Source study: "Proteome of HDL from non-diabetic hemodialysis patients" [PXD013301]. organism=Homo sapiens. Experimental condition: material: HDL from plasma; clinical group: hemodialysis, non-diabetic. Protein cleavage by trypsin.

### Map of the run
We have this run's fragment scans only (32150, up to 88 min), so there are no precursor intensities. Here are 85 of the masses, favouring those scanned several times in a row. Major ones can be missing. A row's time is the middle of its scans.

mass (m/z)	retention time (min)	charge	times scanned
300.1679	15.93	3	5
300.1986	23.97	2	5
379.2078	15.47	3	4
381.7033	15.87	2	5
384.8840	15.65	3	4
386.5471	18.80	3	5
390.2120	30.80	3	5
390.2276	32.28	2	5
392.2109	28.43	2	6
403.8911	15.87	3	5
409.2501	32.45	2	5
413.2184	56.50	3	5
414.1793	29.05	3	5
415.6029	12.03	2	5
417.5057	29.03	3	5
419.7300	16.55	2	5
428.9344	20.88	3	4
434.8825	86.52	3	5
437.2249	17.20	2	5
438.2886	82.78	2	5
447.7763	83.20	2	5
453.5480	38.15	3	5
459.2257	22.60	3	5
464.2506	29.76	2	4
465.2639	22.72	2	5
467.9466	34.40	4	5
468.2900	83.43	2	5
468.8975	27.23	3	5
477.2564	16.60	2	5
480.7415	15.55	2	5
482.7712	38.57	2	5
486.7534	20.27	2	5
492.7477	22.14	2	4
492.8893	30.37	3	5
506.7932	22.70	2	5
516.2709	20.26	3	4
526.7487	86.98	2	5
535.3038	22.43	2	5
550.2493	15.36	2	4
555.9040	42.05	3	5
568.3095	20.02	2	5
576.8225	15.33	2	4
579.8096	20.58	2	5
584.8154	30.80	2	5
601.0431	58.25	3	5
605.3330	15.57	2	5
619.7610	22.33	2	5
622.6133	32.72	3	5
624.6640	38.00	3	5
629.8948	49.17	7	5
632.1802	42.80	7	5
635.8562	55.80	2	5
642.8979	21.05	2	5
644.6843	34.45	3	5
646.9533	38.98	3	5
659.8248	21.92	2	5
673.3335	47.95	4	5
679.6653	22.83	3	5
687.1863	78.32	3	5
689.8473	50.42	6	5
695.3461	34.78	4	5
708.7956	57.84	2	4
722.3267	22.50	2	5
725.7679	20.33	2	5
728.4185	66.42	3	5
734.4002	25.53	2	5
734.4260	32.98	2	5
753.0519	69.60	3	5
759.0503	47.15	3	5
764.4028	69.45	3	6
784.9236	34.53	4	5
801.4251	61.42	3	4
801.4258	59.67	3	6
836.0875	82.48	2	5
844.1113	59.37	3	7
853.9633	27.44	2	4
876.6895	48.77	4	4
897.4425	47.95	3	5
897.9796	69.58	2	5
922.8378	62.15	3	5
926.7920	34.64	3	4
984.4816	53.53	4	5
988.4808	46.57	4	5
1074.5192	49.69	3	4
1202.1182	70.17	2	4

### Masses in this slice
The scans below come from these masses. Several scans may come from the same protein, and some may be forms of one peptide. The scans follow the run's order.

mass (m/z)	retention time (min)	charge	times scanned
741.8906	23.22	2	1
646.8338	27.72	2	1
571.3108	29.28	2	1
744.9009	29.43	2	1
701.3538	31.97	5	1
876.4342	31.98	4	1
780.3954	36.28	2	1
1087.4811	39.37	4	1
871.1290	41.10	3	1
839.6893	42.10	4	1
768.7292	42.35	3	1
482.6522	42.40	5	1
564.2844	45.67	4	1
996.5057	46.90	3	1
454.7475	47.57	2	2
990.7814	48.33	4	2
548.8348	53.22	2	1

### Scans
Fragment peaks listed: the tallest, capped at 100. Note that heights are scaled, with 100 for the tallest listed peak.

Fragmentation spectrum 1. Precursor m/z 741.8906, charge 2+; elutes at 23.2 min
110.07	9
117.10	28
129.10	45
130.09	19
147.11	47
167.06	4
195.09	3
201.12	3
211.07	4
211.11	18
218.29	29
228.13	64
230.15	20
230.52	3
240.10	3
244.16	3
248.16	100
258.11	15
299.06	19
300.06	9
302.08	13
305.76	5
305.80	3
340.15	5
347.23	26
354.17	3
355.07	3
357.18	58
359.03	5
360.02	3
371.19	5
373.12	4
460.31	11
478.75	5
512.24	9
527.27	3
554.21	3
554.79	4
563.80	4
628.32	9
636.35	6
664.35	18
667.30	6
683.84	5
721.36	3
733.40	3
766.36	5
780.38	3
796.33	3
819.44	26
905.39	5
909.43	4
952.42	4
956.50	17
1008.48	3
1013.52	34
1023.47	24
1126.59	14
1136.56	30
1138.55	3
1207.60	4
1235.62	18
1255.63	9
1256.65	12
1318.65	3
Assigned peaks:
  110.07 immonium H
  129.10 y1-H2O
  130.09 y1-NH3
  147.11 y1
  195.09 int(GH)
  201.12 int(VT)
  211.11 b2-NH3
  228.13 b2
  230.15 y2-H2O
  240.10 int(QE-H2O)
  248.16 y2
  258.11 int(QE)
  340.15 b3-NH3
  347.23 y3
  357.18 b3
  371.19 int(QEL)
  460.31 y4
  478.75 y9++
  512.24 b10++
  563.80 y11++
  628.32 y12++
  636.35 a6
  664.35 b6
  683.84 y13-NH3++
  721.36 b7
  819.44 y8
  952.42 b9
  956.50 y9
  1013.52 y10
  1023.47 b10
  1126.59 y11
  1136.56 b11
  1235.62 b12
  1255.63 y12
  1256.65 y12 isotope
  1318.65 b13-H2O
Proposed peptide: VQELGHGC[Carbamidomethyl]AALVTK [99%]
From: Talin-1 (TLN1, Q9Y490)

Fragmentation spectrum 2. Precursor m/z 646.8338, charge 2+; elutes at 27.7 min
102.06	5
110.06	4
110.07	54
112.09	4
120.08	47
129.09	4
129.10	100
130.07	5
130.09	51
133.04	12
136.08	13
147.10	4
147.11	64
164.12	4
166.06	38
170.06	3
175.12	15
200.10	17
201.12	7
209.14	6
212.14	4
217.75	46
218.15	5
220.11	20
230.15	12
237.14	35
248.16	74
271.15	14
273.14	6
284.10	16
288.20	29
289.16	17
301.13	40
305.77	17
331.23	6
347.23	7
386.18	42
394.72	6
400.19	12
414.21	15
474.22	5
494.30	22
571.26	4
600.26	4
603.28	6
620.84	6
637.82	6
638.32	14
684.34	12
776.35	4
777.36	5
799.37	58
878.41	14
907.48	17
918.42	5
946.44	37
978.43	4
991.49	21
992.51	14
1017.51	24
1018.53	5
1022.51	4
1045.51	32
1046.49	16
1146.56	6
Assigned peaks:
  112.09 immonium R-NH3
  120.08 immonium F
  129.10 y1-H2O
  130.09 y1-NH3
  147.11 y1
  201.12 int(VT)
  230.15 y2-H2O
  248.16 y2
  271.15 b2
  347.23 y3
  386.18 b3
  400.19 b7++
  494.30 y4
  571.26 b5
  637.82 prec-H2O++
  638.32 prec-NH3++
  684.34 b6
  799.37 b7
  907.48 y8
  946.44 b8
  1017.51 a9
  1022.51 y9
  1045.51 b9
  1146.56 b10
Proposed peptide: NRN[Deamidated]NALDFVTK [98%]
From: Apolipoprotein B-100 (APOB, P04114)

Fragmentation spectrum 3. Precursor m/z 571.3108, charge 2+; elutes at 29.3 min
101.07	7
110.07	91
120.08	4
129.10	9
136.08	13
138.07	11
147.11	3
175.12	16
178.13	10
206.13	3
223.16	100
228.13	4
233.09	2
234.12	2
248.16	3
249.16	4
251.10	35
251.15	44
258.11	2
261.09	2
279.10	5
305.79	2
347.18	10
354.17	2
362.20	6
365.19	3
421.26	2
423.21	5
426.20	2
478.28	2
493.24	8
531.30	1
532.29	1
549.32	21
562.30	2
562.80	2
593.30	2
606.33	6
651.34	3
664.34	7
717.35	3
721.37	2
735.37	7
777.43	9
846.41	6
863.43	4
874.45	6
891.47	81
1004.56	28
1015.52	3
Assigned peaks:
  101.07 immonium Q
  110.07 immonium H
  120.08 immonium F
  175.12 y1
  223.16 a2
  228.13 int(IN)
  251.15 b2
  347.18 b3-H2O
  365.19 b3
  421.26 y3
  426.20 b7-NH3++
  478.28 b4
  531.30 y4-H2O
  532.29 y4-NH3
  549.32 y4
  562.30 prec-H2O++
  562.80 prec-NH3++
  593.30 b5
  664.34 y5
  721.37 b6
  777.43 y6
  874.45 y7-NH3
  891.47 y7
  1004.56 y8
Proposed peptide: HINIDQFVR [99%]
From: Apolipoprotein B-100 (APOB, P04114)
Probably mixed in: DYQELMNTK/2 at m/z 571.26, with y1 147.11, y2 248.16, b2 279.10, y3 362.20, y4 493.24, y5 606.33, y6 735.37, y7 863.43

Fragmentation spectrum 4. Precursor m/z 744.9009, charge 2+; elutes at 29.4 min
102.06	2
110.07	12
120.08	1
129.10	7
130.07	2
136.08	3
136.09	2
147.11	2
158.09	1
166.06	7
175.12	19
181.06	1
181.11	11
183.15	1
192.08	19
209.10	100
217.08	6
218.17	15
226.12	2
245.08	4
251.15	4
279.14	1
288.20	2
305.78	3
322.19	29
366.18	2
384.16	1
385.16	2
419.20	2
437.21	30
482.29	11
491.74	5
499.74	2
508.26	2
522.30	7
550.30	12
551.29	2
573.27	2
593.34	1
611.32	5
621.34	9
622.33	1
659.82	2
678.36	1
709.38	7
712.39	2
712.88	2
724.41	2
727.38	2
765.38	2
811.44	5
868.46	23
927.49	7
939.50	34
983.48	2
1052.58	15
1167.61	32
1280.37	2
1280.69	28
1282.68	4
Assigned peaks:
  102.06 immonium E
  110.07 immonium H
  158.09 y1-NH3
  175.12 y1
  181.11 a2
  209.10 b2
  251.15 int(HL)
  288.20 y2
  322.19 b3
  366.18 int(HLD)
  419.20 b4-H2O
  437.21 b4
  482.29 y4
  522.30 a5
  550.30 b5
  593.34 a6
  611.32 y5
  621.34 b6
  678.36 b7
  709.38 y13++
  724.41 y6
  765.38 b8
  811.44 y7
  868.46 y8
  939.50 y9
  1052.58 y10
  1167.61 y11
  1280.69 y12
Proposed peptide: AHLDIAGSLEGHLR [99%]
From: Apolipoprotein B-100 (APOB, P04114)

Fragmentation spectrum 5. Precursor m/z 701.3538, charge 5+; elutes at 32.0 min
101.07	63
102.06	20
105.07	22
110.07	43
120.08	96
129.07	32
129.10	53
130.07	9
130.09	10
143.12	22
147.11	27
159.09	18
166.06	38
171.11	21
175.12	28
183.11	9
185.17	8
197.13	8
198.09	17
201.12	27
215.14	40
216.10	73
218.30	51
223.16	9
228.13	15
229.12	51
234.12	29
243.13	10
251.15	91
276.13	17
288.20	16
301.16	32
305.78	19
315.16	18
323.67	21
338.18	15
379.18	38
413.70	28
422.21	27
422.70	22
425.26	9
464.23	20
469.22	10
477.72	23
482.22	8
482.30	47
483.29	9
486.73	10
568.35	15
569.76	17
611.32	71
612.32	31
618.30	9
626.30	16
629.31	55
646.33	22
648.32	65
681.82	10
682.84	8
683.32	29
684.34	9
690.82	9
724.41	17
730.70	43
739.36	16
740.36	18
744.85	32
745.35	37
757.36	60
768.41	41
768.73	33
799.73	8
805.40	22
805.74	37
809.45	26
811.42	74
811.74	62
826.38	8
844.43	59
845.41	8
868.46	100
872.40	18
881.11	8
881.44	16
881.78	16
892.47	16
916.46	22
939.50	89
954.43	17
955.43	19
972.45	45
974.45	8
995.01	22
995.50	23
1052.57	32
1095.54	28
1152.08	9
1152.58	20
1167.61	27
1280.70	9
Compared with scan 4, this peptide measures about 2013.95 Da heavier. The peaks in common include scan 4's y2, y5, y6, y8, y9, y10, y11 and y12.
Assigned peaks:
  101.07 immonium Q
  102.06 immonium E
  110.07 immonium H
  120.08 immonium F
  129.07 int(AG)
  175.12 y1
  183.11 int(LS-H2O)
  198.09 int(QS-H2O)
  201.12 int(LS)
  215.14 int(EL-CO)
  216.10 int(QS)
  223.16 a2
  228.13 int(QV)
  229.12 int(VE)
  243.13 int(EL)
  251.15 b2
  276.13 int(FQ)
  288.20 y2
  315.16 b6++
  338.18 b3
  379.18 b7++
  413.70 b8-H2O++
  422.70 b8++
  425.26 y3
  464.23 b5-H2O
  477.72 b9-H2O++
  486.73 b9++
  611.32 y5
  629.31 b6
  648.32 b12-H2O++
  724.41 y6
  730.70 y20+++
  739.36 b7-H2O
  757.36 b7
  768.41 y21+++
  811.42 y22+++
  826.38 b8-H2O
  844.43 y23+++
  868.46 y8
  939.50 y9
  954.43 b9-H2O
  955.43 b9-NH3
  972.45 b9
  995.01 y18++
  1052.57 y10
  1095.54 y20++
  1152.08 y21++
  1152.58 y21++ isotope
  1167.61 y11
  1280.70 y12
Proposed peptide: IHSGSFQSQVELSNDQEKAHLDIAGSLEGHLR [99%]
From: Apolipoprotein B-100 (APOB, P04114)

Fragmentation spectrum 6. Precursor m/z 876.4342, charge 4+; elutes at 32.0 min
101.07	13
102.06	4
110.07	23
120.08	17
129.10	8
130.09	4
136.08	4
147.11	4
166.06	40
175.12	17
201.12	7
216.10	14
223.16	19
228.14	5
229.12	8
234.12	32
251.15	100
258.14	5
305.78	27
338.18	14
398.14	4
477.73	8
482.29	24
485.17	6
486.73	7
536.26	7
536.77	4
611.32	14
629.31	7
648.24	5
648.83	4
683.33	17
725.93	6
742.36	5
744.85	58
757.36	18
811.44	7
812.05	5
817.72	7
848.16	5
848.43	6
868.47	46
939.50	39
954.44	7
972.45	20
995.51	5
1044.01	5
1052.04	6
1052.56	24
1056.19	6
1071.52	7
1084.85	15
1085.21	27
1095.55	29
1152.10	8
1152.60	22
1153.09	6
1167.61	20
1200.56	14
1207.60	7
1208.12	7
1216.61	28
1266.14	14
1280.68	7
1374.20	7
The same neutral mass as scan 5, at another charge and at about the same time. Recurring here: scan 5's y1, y5, y8, y9, y11, y12, y20++ and y21++.
Assigned peaks:
  101.07 immonium Q
  102.06 immonium E
  110.07 immonium H
  120.08 immonium F
  175.12 y1
  201.12 int(LS)
  216.10 int(QS)
  223.16 a2
  228.14 int(QV)
  229.12 int(VE)
  251.15 b2
  258.14 int(EK)
  338.18 b3
  477.73 b9-H2O++
  482.29 y4
  486.73 b9++
  536.26 b10++
  611.32 y5
  629.31 b6
  757.36 b7
  811.44 y7
  817.72 b22+++
  868.47 y8
  939.50 y9
  954.44 b9-H2O
  972.45 b9
  1052.04 y19++
  1071.52 b10
  1084.85 y30+++
  1095.55 y20++
  1152.10 y21++
  1167.61 y11
  1200.56 b11
  1207.60 y22-H2O++
  1208.12 y22-NH3++
  1216.61 y22++
  1266.14 y23++
  1280.68 y12
Proposed peptide: IHSGSFQSQVELSNDQEKAHLDIAGSLEGHLR [90%]
From: Apolipoprotein B-100 (APOB, P04114)

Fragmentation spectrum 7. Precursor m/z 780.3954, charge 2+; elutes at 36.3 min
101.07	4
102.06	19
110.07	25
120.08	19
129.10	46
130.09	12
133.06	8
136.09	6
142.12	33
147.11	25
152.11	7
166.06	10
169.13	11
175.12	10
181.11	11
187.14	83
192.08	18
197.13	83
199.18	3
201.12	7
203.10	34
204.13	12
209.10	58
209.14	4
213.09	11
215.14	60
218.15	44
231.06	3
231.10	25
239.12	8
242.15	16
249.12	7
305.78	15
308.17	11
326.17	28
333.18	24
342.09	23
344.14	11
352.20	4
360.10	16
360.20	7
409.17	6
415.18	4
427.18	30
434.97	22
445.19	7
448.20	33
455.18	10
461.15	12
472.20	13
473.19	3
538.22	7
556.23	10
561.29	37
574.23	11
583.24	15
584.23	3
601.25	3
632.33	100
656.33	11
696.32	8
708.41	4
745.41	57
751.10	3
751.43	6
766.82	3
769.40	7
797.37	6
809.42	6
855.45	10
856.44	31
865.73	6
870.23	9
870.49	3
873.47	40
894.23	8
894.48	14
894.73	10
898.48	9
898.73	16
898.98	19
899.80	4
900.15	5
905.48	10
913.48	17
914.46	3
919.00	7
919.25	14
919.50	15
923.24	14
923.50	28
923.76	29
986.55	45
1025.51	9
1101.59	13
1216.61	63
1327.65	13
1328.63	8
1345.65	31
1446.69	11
Assigned peaks:
  101.07 immonium Q
  102.06 immonium E
  129.10 y1-H2O
  130.09 y1-NH3
  147.11 y1
  187.14 a2
  197.13 b2-H2O
  201.12 y2-NH3
  203.10 int(TE-CO)
  213.09 int(TE-H2O)
  215.14 b2
  218.15 y2
  231.06 int(N[Deamidated]D)
  231.10 int(TE)
  242.15 int(IQ)
  326.17 b3-H2O
  333.18 y3
  342.09 int(EN[Deamidated]D-H2O)
  344.14 int(N[Deamidated]DI)
  360.10 int(EN[Deamidated]D)
  415.18 int(ALDD)
  448.20 y4
  461.15 int(TEN[Deamidated]D)
  472.20 int(N[Deamidated]DIQ)
  473.19 int(EN[Deamidated]DI)
  556.23 b5-H2O
  561.29 y5
  574.23 b5
  632.33 y6
  745.41 y7
  797.37 b7-H2O
  855.45 y8-H2O
  856.44 y8-NH3
  873.47 y8
  986.55 y9
  1101.59 y10
  1216.61 y11
  1328.63 y12-NH3
  1345.65 y12
  1446.69 y13
Proposed peptide: ITEN[Deamidated]DIQIALDDAK [99%]
From: Apolipoprotein B-100 (APOB, P04114)

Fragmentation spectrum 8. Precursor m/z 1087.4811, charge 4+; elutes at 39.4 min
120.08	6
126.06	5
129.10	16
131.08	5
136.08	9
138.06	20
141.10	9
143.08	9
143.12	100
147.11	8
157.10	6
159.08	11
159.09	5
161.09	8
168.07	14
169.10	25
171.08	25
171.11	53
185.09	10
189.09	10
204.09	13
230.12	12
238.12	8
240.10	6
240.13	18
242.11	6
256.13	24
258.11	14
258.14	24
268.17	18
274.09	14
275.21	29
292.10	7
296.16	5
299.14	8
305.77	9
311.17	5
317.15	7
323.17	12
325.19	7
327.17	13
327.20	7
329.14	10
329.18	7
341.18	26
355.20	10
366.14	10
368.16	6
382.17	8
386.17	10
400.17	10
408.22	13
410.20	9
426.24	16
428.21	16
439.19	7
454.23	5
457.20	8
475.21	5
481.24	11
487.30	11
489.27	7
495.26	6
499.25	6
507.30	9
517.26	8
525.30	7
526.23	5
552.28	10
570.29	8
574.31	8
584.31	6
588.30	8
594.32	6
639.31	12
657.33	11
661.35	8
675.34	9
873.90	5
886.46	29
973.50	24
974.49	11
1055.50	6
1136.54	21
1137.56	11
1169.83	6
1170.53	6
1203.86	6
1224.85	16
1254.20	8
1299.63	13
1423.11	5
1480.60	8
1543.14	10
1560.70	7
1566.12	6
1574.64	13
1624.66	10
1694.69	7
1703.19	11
Assigned peaks:
  120.08 immonium F
  129.10 y1-H2O
  131.08 int(SA-CO)
  136.08 immonium Y
  141.10 int(PA-CO)
  143.08 int(AA)
  143.12 a2
  147.11 y1
  157.10 int(VG)
  159.08 int(SA)
  159.09 immonium W
  161.09 int(ST-CO)
  169.10 int(PA)
  171.08 int(ST-H2O)
  171.11 b2
  185.09 int(SP)
  189.09 int(ST)
  230.12 int(SAA)
  238.12 int(ASP-H2O)
  240.13 b3-H2O
  256.13 int(ASP)
  258.14 b3
  268.17 int(PAV)
  275.21 y2
  296.16 y8+++
  317.15 int(SAAS)
  325.19 int(PAVG)
  327.17 int(AASP)
  329.18 int(AVGT)
  341.18 b4-H2O
  426.24 int(PAVGT)
  428.21 b5-H2O
  487.30 y4
  489.27 a6
  499.25 b6-H2O
  517.26 b6
  570.29 b7-H2O
  574.31 y5
  588.30 b7
  657.33 b8-H2O
  661.35 y6
  675.34 b8
  873.90 y14++
  886.46 y8
  973.50 y9
  1136.54 y10
  1224.85 y32+++
  1299.63 y11
  1423.11 y23++
  1480.60 y24++
  1560.70 y13
  1566.12 y26-NH3++
  1574.64 y26++
  1694.69 y29-NH3++
  1703.19 y29++
Proposed peptide: GISTSAASPAVGTVGMDM[Oxidation]DEDDDFSKWNFYYSPQSSPDKK [90%] or GISTSAASPAVGTVGM[Oxidation]DMDEDDDFSKWNFYYSPQSSPDKK [5%]
From: Apolipoprotein B-100 (APOB, P04114)

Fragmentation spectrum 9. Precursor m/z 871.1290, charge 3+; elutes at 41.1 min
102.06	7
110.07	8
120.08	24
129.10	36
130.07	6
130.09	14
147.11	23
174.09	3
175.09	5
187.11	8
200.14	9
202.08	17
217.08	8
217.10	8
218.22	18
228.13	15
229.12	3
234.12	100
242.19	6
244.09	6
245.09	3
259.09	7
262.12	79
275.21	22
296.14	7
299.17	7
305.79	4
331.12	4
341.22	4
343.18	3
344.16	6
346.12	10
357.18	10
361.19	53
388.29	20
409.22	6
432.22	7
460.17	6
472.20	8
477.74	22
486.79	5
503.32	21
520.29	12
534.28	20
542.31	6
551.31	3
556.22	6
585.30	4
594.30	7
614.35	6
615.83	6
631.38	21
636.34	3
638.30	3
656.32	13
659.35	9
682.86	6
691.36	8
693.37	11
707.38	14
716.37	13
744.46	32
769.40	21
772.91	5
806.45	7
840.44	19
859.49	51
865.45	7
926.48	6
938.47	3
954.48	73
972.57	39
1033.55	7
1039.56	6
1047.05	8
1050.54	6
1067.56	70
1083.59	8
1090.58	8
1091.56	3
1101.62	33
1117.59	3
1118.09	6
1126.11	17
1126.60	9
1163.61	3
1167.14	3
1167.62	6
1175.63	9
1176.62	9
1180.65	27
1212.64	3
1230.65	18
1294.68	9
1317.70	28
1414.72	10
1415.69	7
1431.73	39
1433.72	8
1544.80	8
Assigned peaks:
  102.06 immonium E
  110.07 immonium H
  120.08 immonium F
  129.10 y1-H2O
  130.09 y1-NH3
  147.11 y1
  174.09 int(NS-CO)
  200.14 int(NI-CO)
  202.08 int(NS)
  217.08 int(SE)
  228.13 int(NI)
  229.12 int(LD)
  234.12 a2
  242.19 int(LK)
  244.09 int(QD)
  245.09 b2-NH3
  259.09 int(EE)
  262.12 b2
  275.21 y2
  296.14 int(ASH)
  299.17 int(IAN)
  331.12 int(NSE)
  341.22 int(NIL)
  343.18 b3-H2O
  344.16 b3-NH3
  346.12 int(SEE)
  357.18 int(DIQ)
  361.19 b3
  388.29 y3
  409.22 int(ASHI)
  432.22 b4
  460.17 int(NSEE)
  472.20 int(DIQD)
  477.74 b9++
  486.79 y8++
  503.32 y4
  534.28 b10++
  542.31 y9-H2O++
  551.31 y9++
  614.35 y5-NH3
  615.83 y10++
  631.38 y5
  638.30 b6-H2O
  656.32 b6
  659.35 y11++
  682.86 b13-NH3++
  691.36 b13++
  716.37 y12++
  744.46 y6
  769.40 b7
  772.91 y13++
  840.44 b8
  859.49 y7
  865.45 prec-NH3+++
  954.48 b9
  972.57 y8
  1050.54 b10-NH3
  1067.56 b10
  1083.59 y9-H2O
  1090.58 y19++
  1101.62 y9
  1117.59 y20-NH3++
  1118.09 y20-NH3++ isotope
  1126.11 y20++
  1167.14 y21-NH3++
  1175.63 y21++
  1180.65 b11
  1212.64 y10-H2O
  1230.65 y10
  1294.68 b12
  1317.70 y11
  1414.72 y12-NH3
  1431.73 y12
  1544.80 y13
Proposed peptide: NFVASHIANILNSEELDIQDLKK [99%]
From: Apolipoprotein B-100 (APOB, P04114)

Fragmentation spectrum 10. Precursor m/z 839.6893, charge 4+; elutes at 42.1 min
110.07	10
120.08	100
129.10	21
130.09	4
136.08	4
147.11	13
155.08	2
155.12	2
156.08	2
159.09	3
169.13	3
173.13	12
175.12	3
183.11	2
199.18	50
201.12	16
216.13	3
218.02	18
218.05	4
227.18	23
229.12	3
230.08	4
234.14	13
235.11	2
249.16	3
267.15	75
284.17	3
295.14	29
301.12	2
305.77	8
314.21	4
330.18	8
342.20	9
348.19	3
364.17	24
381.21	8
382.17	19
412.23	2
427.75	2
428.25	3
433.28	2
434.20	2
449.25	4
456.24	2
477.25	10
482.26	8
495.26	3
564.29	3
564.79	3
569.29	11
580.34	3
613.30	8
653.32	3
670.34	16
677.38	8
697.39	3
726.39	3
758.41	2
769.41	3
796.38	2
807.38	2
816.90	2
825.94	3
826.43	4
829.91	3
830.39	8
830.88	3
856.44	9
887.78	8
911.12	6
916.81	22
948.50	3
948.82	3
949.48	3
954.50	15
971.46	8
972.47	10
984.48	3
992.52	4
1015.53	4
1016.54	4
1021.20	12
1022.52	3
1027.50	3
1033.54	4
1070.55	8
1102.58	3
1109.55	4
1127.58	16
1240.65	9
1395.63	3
Assigned peaks:
  110.07 immonium H
  120.08 immonium F
  129.10 y1-H2O
  130.09 y1-NH3
  147.11 y1
  173.13 int(SL-CO)
  183.11 int(SL-H2O)
  199.18 int(LL-CO)
  201.12 int(SL)
  227.18 int(LL)
  229.12 int(DI)
  235.11 int(FS)
  267.15 a2
  284.17 y2
  295.14 b2
  314.21 int(SLL)
  330.18 int(FSL-H2O)
  342.20 int(DIL)
  348.19 int(FSL)
  364.17 b3-H2O
  382.17 b3
  412.23 y4
  427.75 y8++
  477.25 b4-H2O
  495.26 b4
  564.29 y11++
  564.79 y11++ isotope
  613.30 y6
  677.38 y13++
  726.39 y7
  887.78 y26+++
  916.81 y27+++
  948.50 y18++
  954.50 y28+++
  1021.20 y30+++
  1033.54 y20++
  1070.55 y10
  1109.55 y11-H2O
  1127.58 y11
  1240.65 y12
Proposed peptide: FFSLLSGSLNSHGLELNADILGTDKINSGAHK [99%]
From: Apolipoprotein B-100 (APOB, P04114)

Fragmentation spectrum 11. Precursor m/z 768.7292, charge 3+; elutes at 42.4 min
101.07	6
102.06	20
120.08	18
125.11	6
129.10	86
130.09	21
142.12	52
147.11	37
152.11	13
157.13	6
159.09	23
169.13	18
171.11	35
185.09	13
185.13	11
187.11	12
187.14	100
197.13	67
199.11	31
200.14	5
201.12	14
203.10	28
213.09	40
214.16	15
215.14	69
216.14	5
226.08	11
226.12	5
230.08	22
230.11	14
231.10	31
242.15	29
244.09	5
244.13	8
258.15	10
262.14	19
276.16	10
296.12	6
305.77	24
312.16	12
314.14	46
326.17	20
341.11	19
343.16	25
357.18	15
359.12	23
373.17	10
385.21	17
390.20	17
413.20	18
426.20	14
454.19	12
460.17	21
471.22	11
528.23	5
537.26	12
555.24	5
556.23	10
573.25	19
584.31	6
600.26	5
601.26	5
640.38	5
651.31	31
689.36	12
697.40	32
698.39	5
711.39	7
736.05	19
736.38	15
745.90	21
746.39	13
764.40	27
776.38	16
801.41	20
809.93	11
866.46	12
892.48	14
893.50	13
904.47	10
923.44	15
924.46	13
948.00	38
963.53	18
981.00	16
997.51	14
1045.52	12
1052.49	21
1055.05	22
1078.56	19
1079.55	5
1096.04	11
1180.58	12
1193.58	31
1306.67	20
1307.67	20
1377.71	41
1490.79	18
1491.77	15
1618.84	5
Assigned peaks:
  101.07 immonium Q
  102.06 immonium E
  120.08 immonium F
  129.10 y1-H2O
  130.09 y1-NH3
  147.11 y1
  157.13 int(IA-CO)
  185.13 int(IA)
  187.14 a2
  197.13 b2-H2O
  200.14 int(AK)
  203.10 int(TE-CO)
  213.09 int(TE-H2O)
  214.16 int(IQ-CO)
  215.14 b2
  226.08 int(EN-H2O)
  230.08 int(ND)
  231.10 int(TE)
  242.15 int(IQ)
  244.09 int(EN)
  258.15 y2-H2O
  276.16 y2
  326.17 b3-H2O
  343.16 int(NDI)
  357.18 int(DIQ)
  373.17 y3-NH3
  390.20 y3
  460.17 int(TEND)
  471.22 int(NDIQ)
  537.26 y4
  555.24 b5-H2O
  556.23 b5-NH3
  573.25 b5
  651.31 y5
  689.36 y12++
  745.90 y13++
  746.39 y6-H2O
  764.40 y6
  801.41 y14-NH3++
  809.93 y14++
  866.46 y15++
  892.48 y7
  963.53 y8
  981.00 y17++
  1045.52 y18++
  1078.56 y9
  1079.55 b19++
  1096.04 y19++
  1193.58 y10
  1306.67 y11
  1307.67 y11 isotope
  1377.71 y12
  1490.79 y13
  1618.84 y14
Proposed peptide: ITENDIQIALDDAKINFNEK [99%]
From: Apolipoprotein B-100 (APOB, P04114)

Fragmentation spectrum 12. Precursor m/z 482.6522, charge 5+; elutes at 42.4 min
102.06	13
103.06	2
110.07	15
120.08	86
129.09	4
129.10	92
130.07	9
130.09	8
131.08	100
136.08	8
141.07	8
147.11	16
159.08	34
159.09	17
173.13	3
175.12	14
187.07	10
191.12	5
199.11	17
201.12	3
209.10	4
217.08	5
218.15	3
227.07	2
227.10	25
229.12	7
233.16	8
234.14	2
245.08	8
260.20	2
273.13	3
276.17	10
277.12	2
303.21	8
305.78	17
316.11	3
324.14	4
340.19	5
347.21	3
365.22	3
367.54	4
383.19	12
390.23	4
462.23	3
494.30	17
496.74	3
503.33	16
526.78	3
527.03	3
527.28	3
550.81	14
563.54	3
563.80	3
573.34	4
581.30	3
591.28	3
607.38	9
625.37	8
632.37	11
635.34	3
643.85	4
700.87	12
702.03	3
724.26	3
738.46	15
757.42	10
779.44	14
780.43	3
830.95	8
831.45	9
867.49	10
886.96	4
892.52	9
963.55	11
Assigned peaks:
  102.06 immonium E
  110.07 immonium H
  120.08 immonium F
  131.08 a2
  141.07 b2-H2O
  159.08 b2
  159.09 immonium W
  173.13 int(SI-CO)
  175.12 y1
  187.07 int(AD)
  201.12 int(SI)
  209.10 int(HA)
  217.08 int(ES)
  227.07 int(DE-H2O)
  245.08 int(DE)
  276.17 int(FK)
  277.12 int(EF)
  303.21 y2
  316.11 int(ADE)
  324.14 int(WH)
  347.21 int(AFK)
  367.54 y9+++
  390.23 y6++
  462.23 int(FKAD)
  496.74 b9-NH3++
  503.33 y4
  550.81 y9++
  632.37 y5
  635.34 y10-NH3++
  643.85 y10++
  700.87 y11++
  702.03 y17+++
  757.42 y12++
  779.44 y6
  830.95 y13++
  831.45 y13++ isotope
  886.96 y14-NH3++
  892.52 y7
  963.55 y8
Proposed peptide: SAFKADEFLNWHALFESIKR [99%]
From: Keratinocyte differentiation-associated protein (KRTDAP, P60985) (or a close relative)

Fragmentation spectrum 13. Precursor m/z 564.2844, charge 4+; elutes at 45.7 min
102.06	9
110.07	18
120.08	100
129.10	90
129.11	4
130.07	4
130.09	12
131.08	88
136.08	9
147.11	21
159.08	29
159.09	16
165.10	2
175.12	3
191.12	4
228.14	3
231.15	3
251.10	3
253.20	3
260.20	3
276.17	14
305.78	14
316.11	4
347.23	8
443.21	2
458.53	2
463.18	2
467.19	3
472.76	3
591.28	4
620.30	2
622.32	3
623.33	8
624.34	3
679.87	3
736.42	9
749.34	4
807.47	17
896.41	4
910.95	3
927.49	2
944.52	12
Assigned peaks:
  102.06 immonium E
  110.07 immonium H
  120.08 immonium F
  129.10 y1-H2O
  130.09 y1-NH3
  131.08 a2
  147.11 y1
  159.08 b2
  159.09 immonium W
  260.20 y2
  276.17 int(FK)
  316.11 int(ADE)
  347.23 y3
  463.18 int(ADEF)
  472.76 y8++
  620.30 b6
  623.33 y10++
  679.87 y11++
  736.42 y6
  749.34 b7
  807.47 y7
  896.41 b8
  910.95 y15++
  927.49 y8-NH3
  944.52 y8
Proposed peptide: SAFKADEFLN[Deamidated]WHALFESIK [95%]
From: Keratinocyte differentiation-associated protein (KRTDAP, P60985) (or a close relative)

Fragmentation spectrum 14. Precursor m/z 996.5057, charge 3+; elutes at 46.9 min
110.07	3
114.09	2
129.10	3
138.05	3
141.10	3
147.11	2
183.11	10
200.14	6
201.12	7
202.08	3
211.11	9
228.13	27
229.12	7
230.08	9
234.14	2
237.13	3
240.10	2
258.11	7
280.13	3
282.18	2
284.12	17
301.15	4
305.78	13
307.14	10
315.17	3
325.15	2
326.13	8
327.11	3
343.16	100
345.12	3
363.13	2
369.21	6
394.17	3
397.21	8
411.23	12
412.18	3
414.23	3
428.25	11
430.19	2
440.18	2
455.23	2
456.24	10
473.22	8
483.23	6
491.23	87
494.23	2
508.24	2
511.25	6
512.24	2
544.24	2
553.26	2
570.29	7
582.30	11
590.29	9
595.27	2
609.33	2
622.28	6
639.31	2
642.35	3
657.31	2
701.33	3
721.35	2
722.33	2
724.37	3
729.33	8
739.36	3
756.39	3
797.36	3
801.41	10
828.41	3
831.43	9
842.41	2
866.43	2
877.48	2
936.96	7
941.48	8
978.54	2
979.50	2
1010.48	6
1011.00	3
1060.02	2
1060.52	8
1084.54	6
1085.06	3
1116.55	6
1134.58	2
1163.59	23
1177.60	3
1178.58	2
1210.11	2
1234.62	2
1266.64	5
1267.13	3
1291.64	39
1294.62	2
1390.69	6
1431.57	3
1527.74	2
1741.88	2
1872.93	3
Assigned peaks:
  110.07 immonium H
  129.10 y1-H2O
  147.11 y1
  200.14 a2
  201.12 int(DL-CO)
  202.08 int(NS)
  211.11 b2-NH3
  228.13 b2
  229.12 int(DL)
  230.08 int(ND)
  237.13 int(HV)
  301.15 int(NSV)
  307.14 y2
  315.17 a3
  325.15 b3-H2O
  326.13 b3-NH3
  327.11 int(PSC[Carbamidomethyl]-H2O)
  343.16 b3
  345.12 int(PSC[Carbamidomethyl])
  394.17 y3
  414.23 int(LNSV)
  428.25 a4
  430.19 int(DLNS)
  456.24 b4
  473.22 y4-H2O
  483.23 int(PTFH)
  491.23 y4
  553.26 b5-NH3
  570.29 b5
  582.30 int(PTFHV)
  590.29 y5
  639.31 b6-H2O
  657.31 b6
  701.33 y6-NH3
  739.36 b7-NH3
  756.39 b7
  831.43 y7
  936.96 y16++
  1010.48 y17++
  1060.02 y18++
  1116.55 y19++
  1266.64 y22++
  1291.64 y11
  1390.69 y12
  1527.74 y13
  1872.93 y16
Proposed peptide: LNDLNSVLVM[Oxidation]PTFHVPFTDLQVPSC[Carbamidomethyl]K [99%]
From: Apolipoprotein B-100 (APOB, P04114)

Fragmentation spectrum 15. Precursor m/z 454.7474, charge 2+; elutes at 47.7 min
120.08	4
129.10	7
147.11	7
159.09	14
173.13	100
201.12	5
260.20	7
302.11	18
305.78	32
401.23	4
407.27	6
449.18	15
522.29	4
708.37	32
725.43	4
Assigned peaks:
  120.08 immonium F
  129.10 y1-H2O
  147.11 y1
  159.09 immonium W
  173.13 a2
  201.12 b2
  260.20 y2
  302.11 int(WD)
  407.27 y3
  449.18 int(WDF)
  522.29 y4
  708.37 y5
Proposed peptide: SLWDFLK [99%]
From: Apolipoprotein B-100 (APOB, P04114)

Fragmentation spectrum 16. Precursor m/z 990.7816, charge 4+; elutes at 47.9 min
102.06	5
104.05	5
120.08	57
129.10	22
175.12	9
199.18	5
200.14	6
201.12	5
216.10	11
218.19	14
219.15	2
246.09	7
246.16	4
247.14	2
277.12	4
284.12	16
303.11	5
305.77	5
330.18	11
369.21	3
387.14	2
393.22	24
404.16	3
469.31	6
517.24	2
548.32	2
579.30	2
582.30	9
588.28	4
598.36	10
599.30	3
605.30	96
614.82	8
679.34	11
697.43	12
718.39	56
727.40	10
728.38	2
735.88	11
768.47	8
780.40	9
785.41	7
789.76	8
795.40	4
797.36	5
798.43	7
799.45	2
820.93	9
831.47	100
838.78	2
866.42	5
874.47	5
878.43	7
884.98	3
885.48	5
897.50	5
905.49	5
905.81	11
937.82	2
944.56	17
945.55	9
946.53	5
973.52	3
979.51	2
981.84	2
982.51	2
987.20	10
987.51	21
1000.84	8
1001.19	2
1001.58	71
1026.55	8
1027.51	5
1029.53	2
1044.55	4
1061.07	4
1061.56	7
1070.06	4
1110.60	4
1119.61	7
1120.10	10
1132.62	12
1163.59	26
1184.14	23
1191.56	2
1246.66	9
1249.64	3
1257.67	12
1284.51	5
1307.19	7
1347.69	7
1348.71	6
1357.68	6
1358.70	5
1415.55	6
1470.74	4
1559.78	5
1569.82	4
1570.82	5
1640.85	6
Assigned peaks:
  102.06 immonium E
  104.05 immonium M
  120.08 immonium F
  175.12 y1
  200.14 a3
  201.12 int(VT)
  216.10 int(TN)
  219.15 int(FV-CO)
  246.09 int(NM)
  246.16 y2
  247.14 int(FV)
  277.12 int(EF)
  303.11 int(NMG)
  393.22 y3
  404.16 int(TNMG)
  469.31 b5
  579.30 b11++
  588.28 y5-NH3
  598.36 b6
  605.30 y5
  614.82 b12++
  679.34 b13++
  697.43 b7
  718.39 y6
  735.88 b14++
  768.47 b8
  785.41 b15++
  789.76 b23+++
  820.93 b16++
  831.47 y7
  838.78 b24+++
  884.98 b17++
  885.48 b17++ isotope
  905.49 b26+++
  944.56 y8
  1001.58 y9
  1026.55 b20++
  1029.53 b10
  1061.07 b21-H2O++
  1061.56 b21-NH3++
  1070.06 b21++
  1110.60 b22-H2O++
  1119.61 b22++
  1120.10 b22++ isotope
  1132.62 y10
  1184.14 b23++
  1246.66 y11
  1257.67 b24++
  1307.19 b25++
  1347.69 y12
  1348.71 b26-H2O++
  1357.68 b13
  1470.74 b14
  1569.82 b15
  1570.82 b15 isotope
  1640.85 b16
Proposed peptide: AGVKLEVANM[Oxidation]QAELVAKPSVSVEFVTNMGIIIPDFAR [99%]
From: Apolipoprotein B-100 (APOB, P04114)

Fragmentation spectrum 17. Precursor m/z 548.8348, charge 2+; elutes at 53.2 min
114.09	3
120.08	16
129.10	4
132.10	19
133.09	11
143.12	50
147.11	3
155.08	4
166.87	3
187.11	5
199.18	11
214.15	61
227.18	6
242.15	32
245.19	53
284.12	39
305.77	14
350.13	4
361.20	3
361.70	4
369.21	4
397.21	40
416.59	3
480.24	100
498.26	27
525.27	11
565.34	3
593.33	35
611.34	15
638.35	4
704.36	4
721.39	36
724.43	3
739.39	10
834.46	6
Assigned peaks:
  114.09 y1-H2O
  132.10 y1
  143.12 a1
  155.08 int(PG)
  214.15 a2
  227.18 y2-H2O
  242.15 b2
  245.19 y2
  284.12 int(PGE)
  397.21 int(PGEL)
  498.26 int(PGELT)
  525.27 b5
  611.34 int(PGELTI)
  638.35 b6
  721.39 b7-H2O
  739.39 b7
  834.46 b8-H2O
Proposed peptide: [Carbamidomethyl]-LAPGELTIIL [50%]
From: Apolipoprotein B-100 (APOB, P04114), if the peptide is right

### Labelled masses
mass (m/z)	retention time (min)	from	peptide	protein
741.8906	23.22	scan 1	VQELGHGC[Carbamidomethyl]AALVTK	TLN1
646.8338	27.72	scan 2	NRN[Deamidated]NALDFVTK	APOB
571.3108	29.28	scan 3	HINIDQFVR	APOB
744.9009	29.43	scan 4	AHLDIAGSLEGHLR	APOB
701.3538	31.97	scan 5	IHSGSFQSQVELSNDQEKAHLDIAGSLEGHLR	APOB
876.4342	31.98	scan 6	IHSGSFQSQVELSNDQEKAHLDIAGSLEGHLR	APOB
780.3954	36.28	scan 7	ITEN[Deamidated]DIQIALDDAK	APOB
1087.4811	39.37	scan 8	GISTSAASPAVGTVGMDM[Oxidation]DEDDDFSKWNFYYSPQSSPDKK (site uncertain)	APOB
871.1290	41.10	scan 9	NFVASHIANILNSEELDIQDLKK	APOB
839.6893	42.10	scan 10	FFSLLSGSLNSHGLELNADILGTDKINSGAHK	APOB
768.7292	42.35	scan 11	ITENDIQIALDDAKINFNEK	APOB
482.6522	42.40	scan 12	SAFKADEFLNWHALFESIKR	KRTDAP (or a close relative)
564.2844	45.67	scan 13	SAFKADEFLN[Deamidated]WHALFESIK	KRTDAP (or a close relative)
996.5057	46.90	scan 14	LNDLNSVLVM[Oxidation]PTFHVPFTDLQVPSC[Carbamidomethyl]K	APOB
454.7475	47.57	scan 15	SLWDFLK	APOB
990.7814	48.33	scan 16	AGVKLEVANM[Oxidation]QAELVAKPSVSVEFVTNMGIIIPDFAR	APOB
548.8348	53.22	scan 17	[Carbamidomethyl]-LAPGELTIIL (uncertain)	APOB, if the peptide is right

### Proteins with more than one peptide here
- Scans 2, 3, 4, 5, 6, 7, 8, 9, 10, 11, 14, 15 and 16: 12 peptides of Apolipoprotein B-100 (APOB, P04114). These scans cover residues 591-613, 860-896, 1611-1642, 2101-2109, 2151-2170, 3211-3221, 3639-3670, 3683-3689, 3737-3762 and 3996-4035 of its 4563 residues. Scan 17 may belong here too.
- Scans 12 and 13: 2 peptides of Keratinocyte differentiation-associated protein (KRTDAP, P60985). These scans cover residues 56-75 of its 99 residues.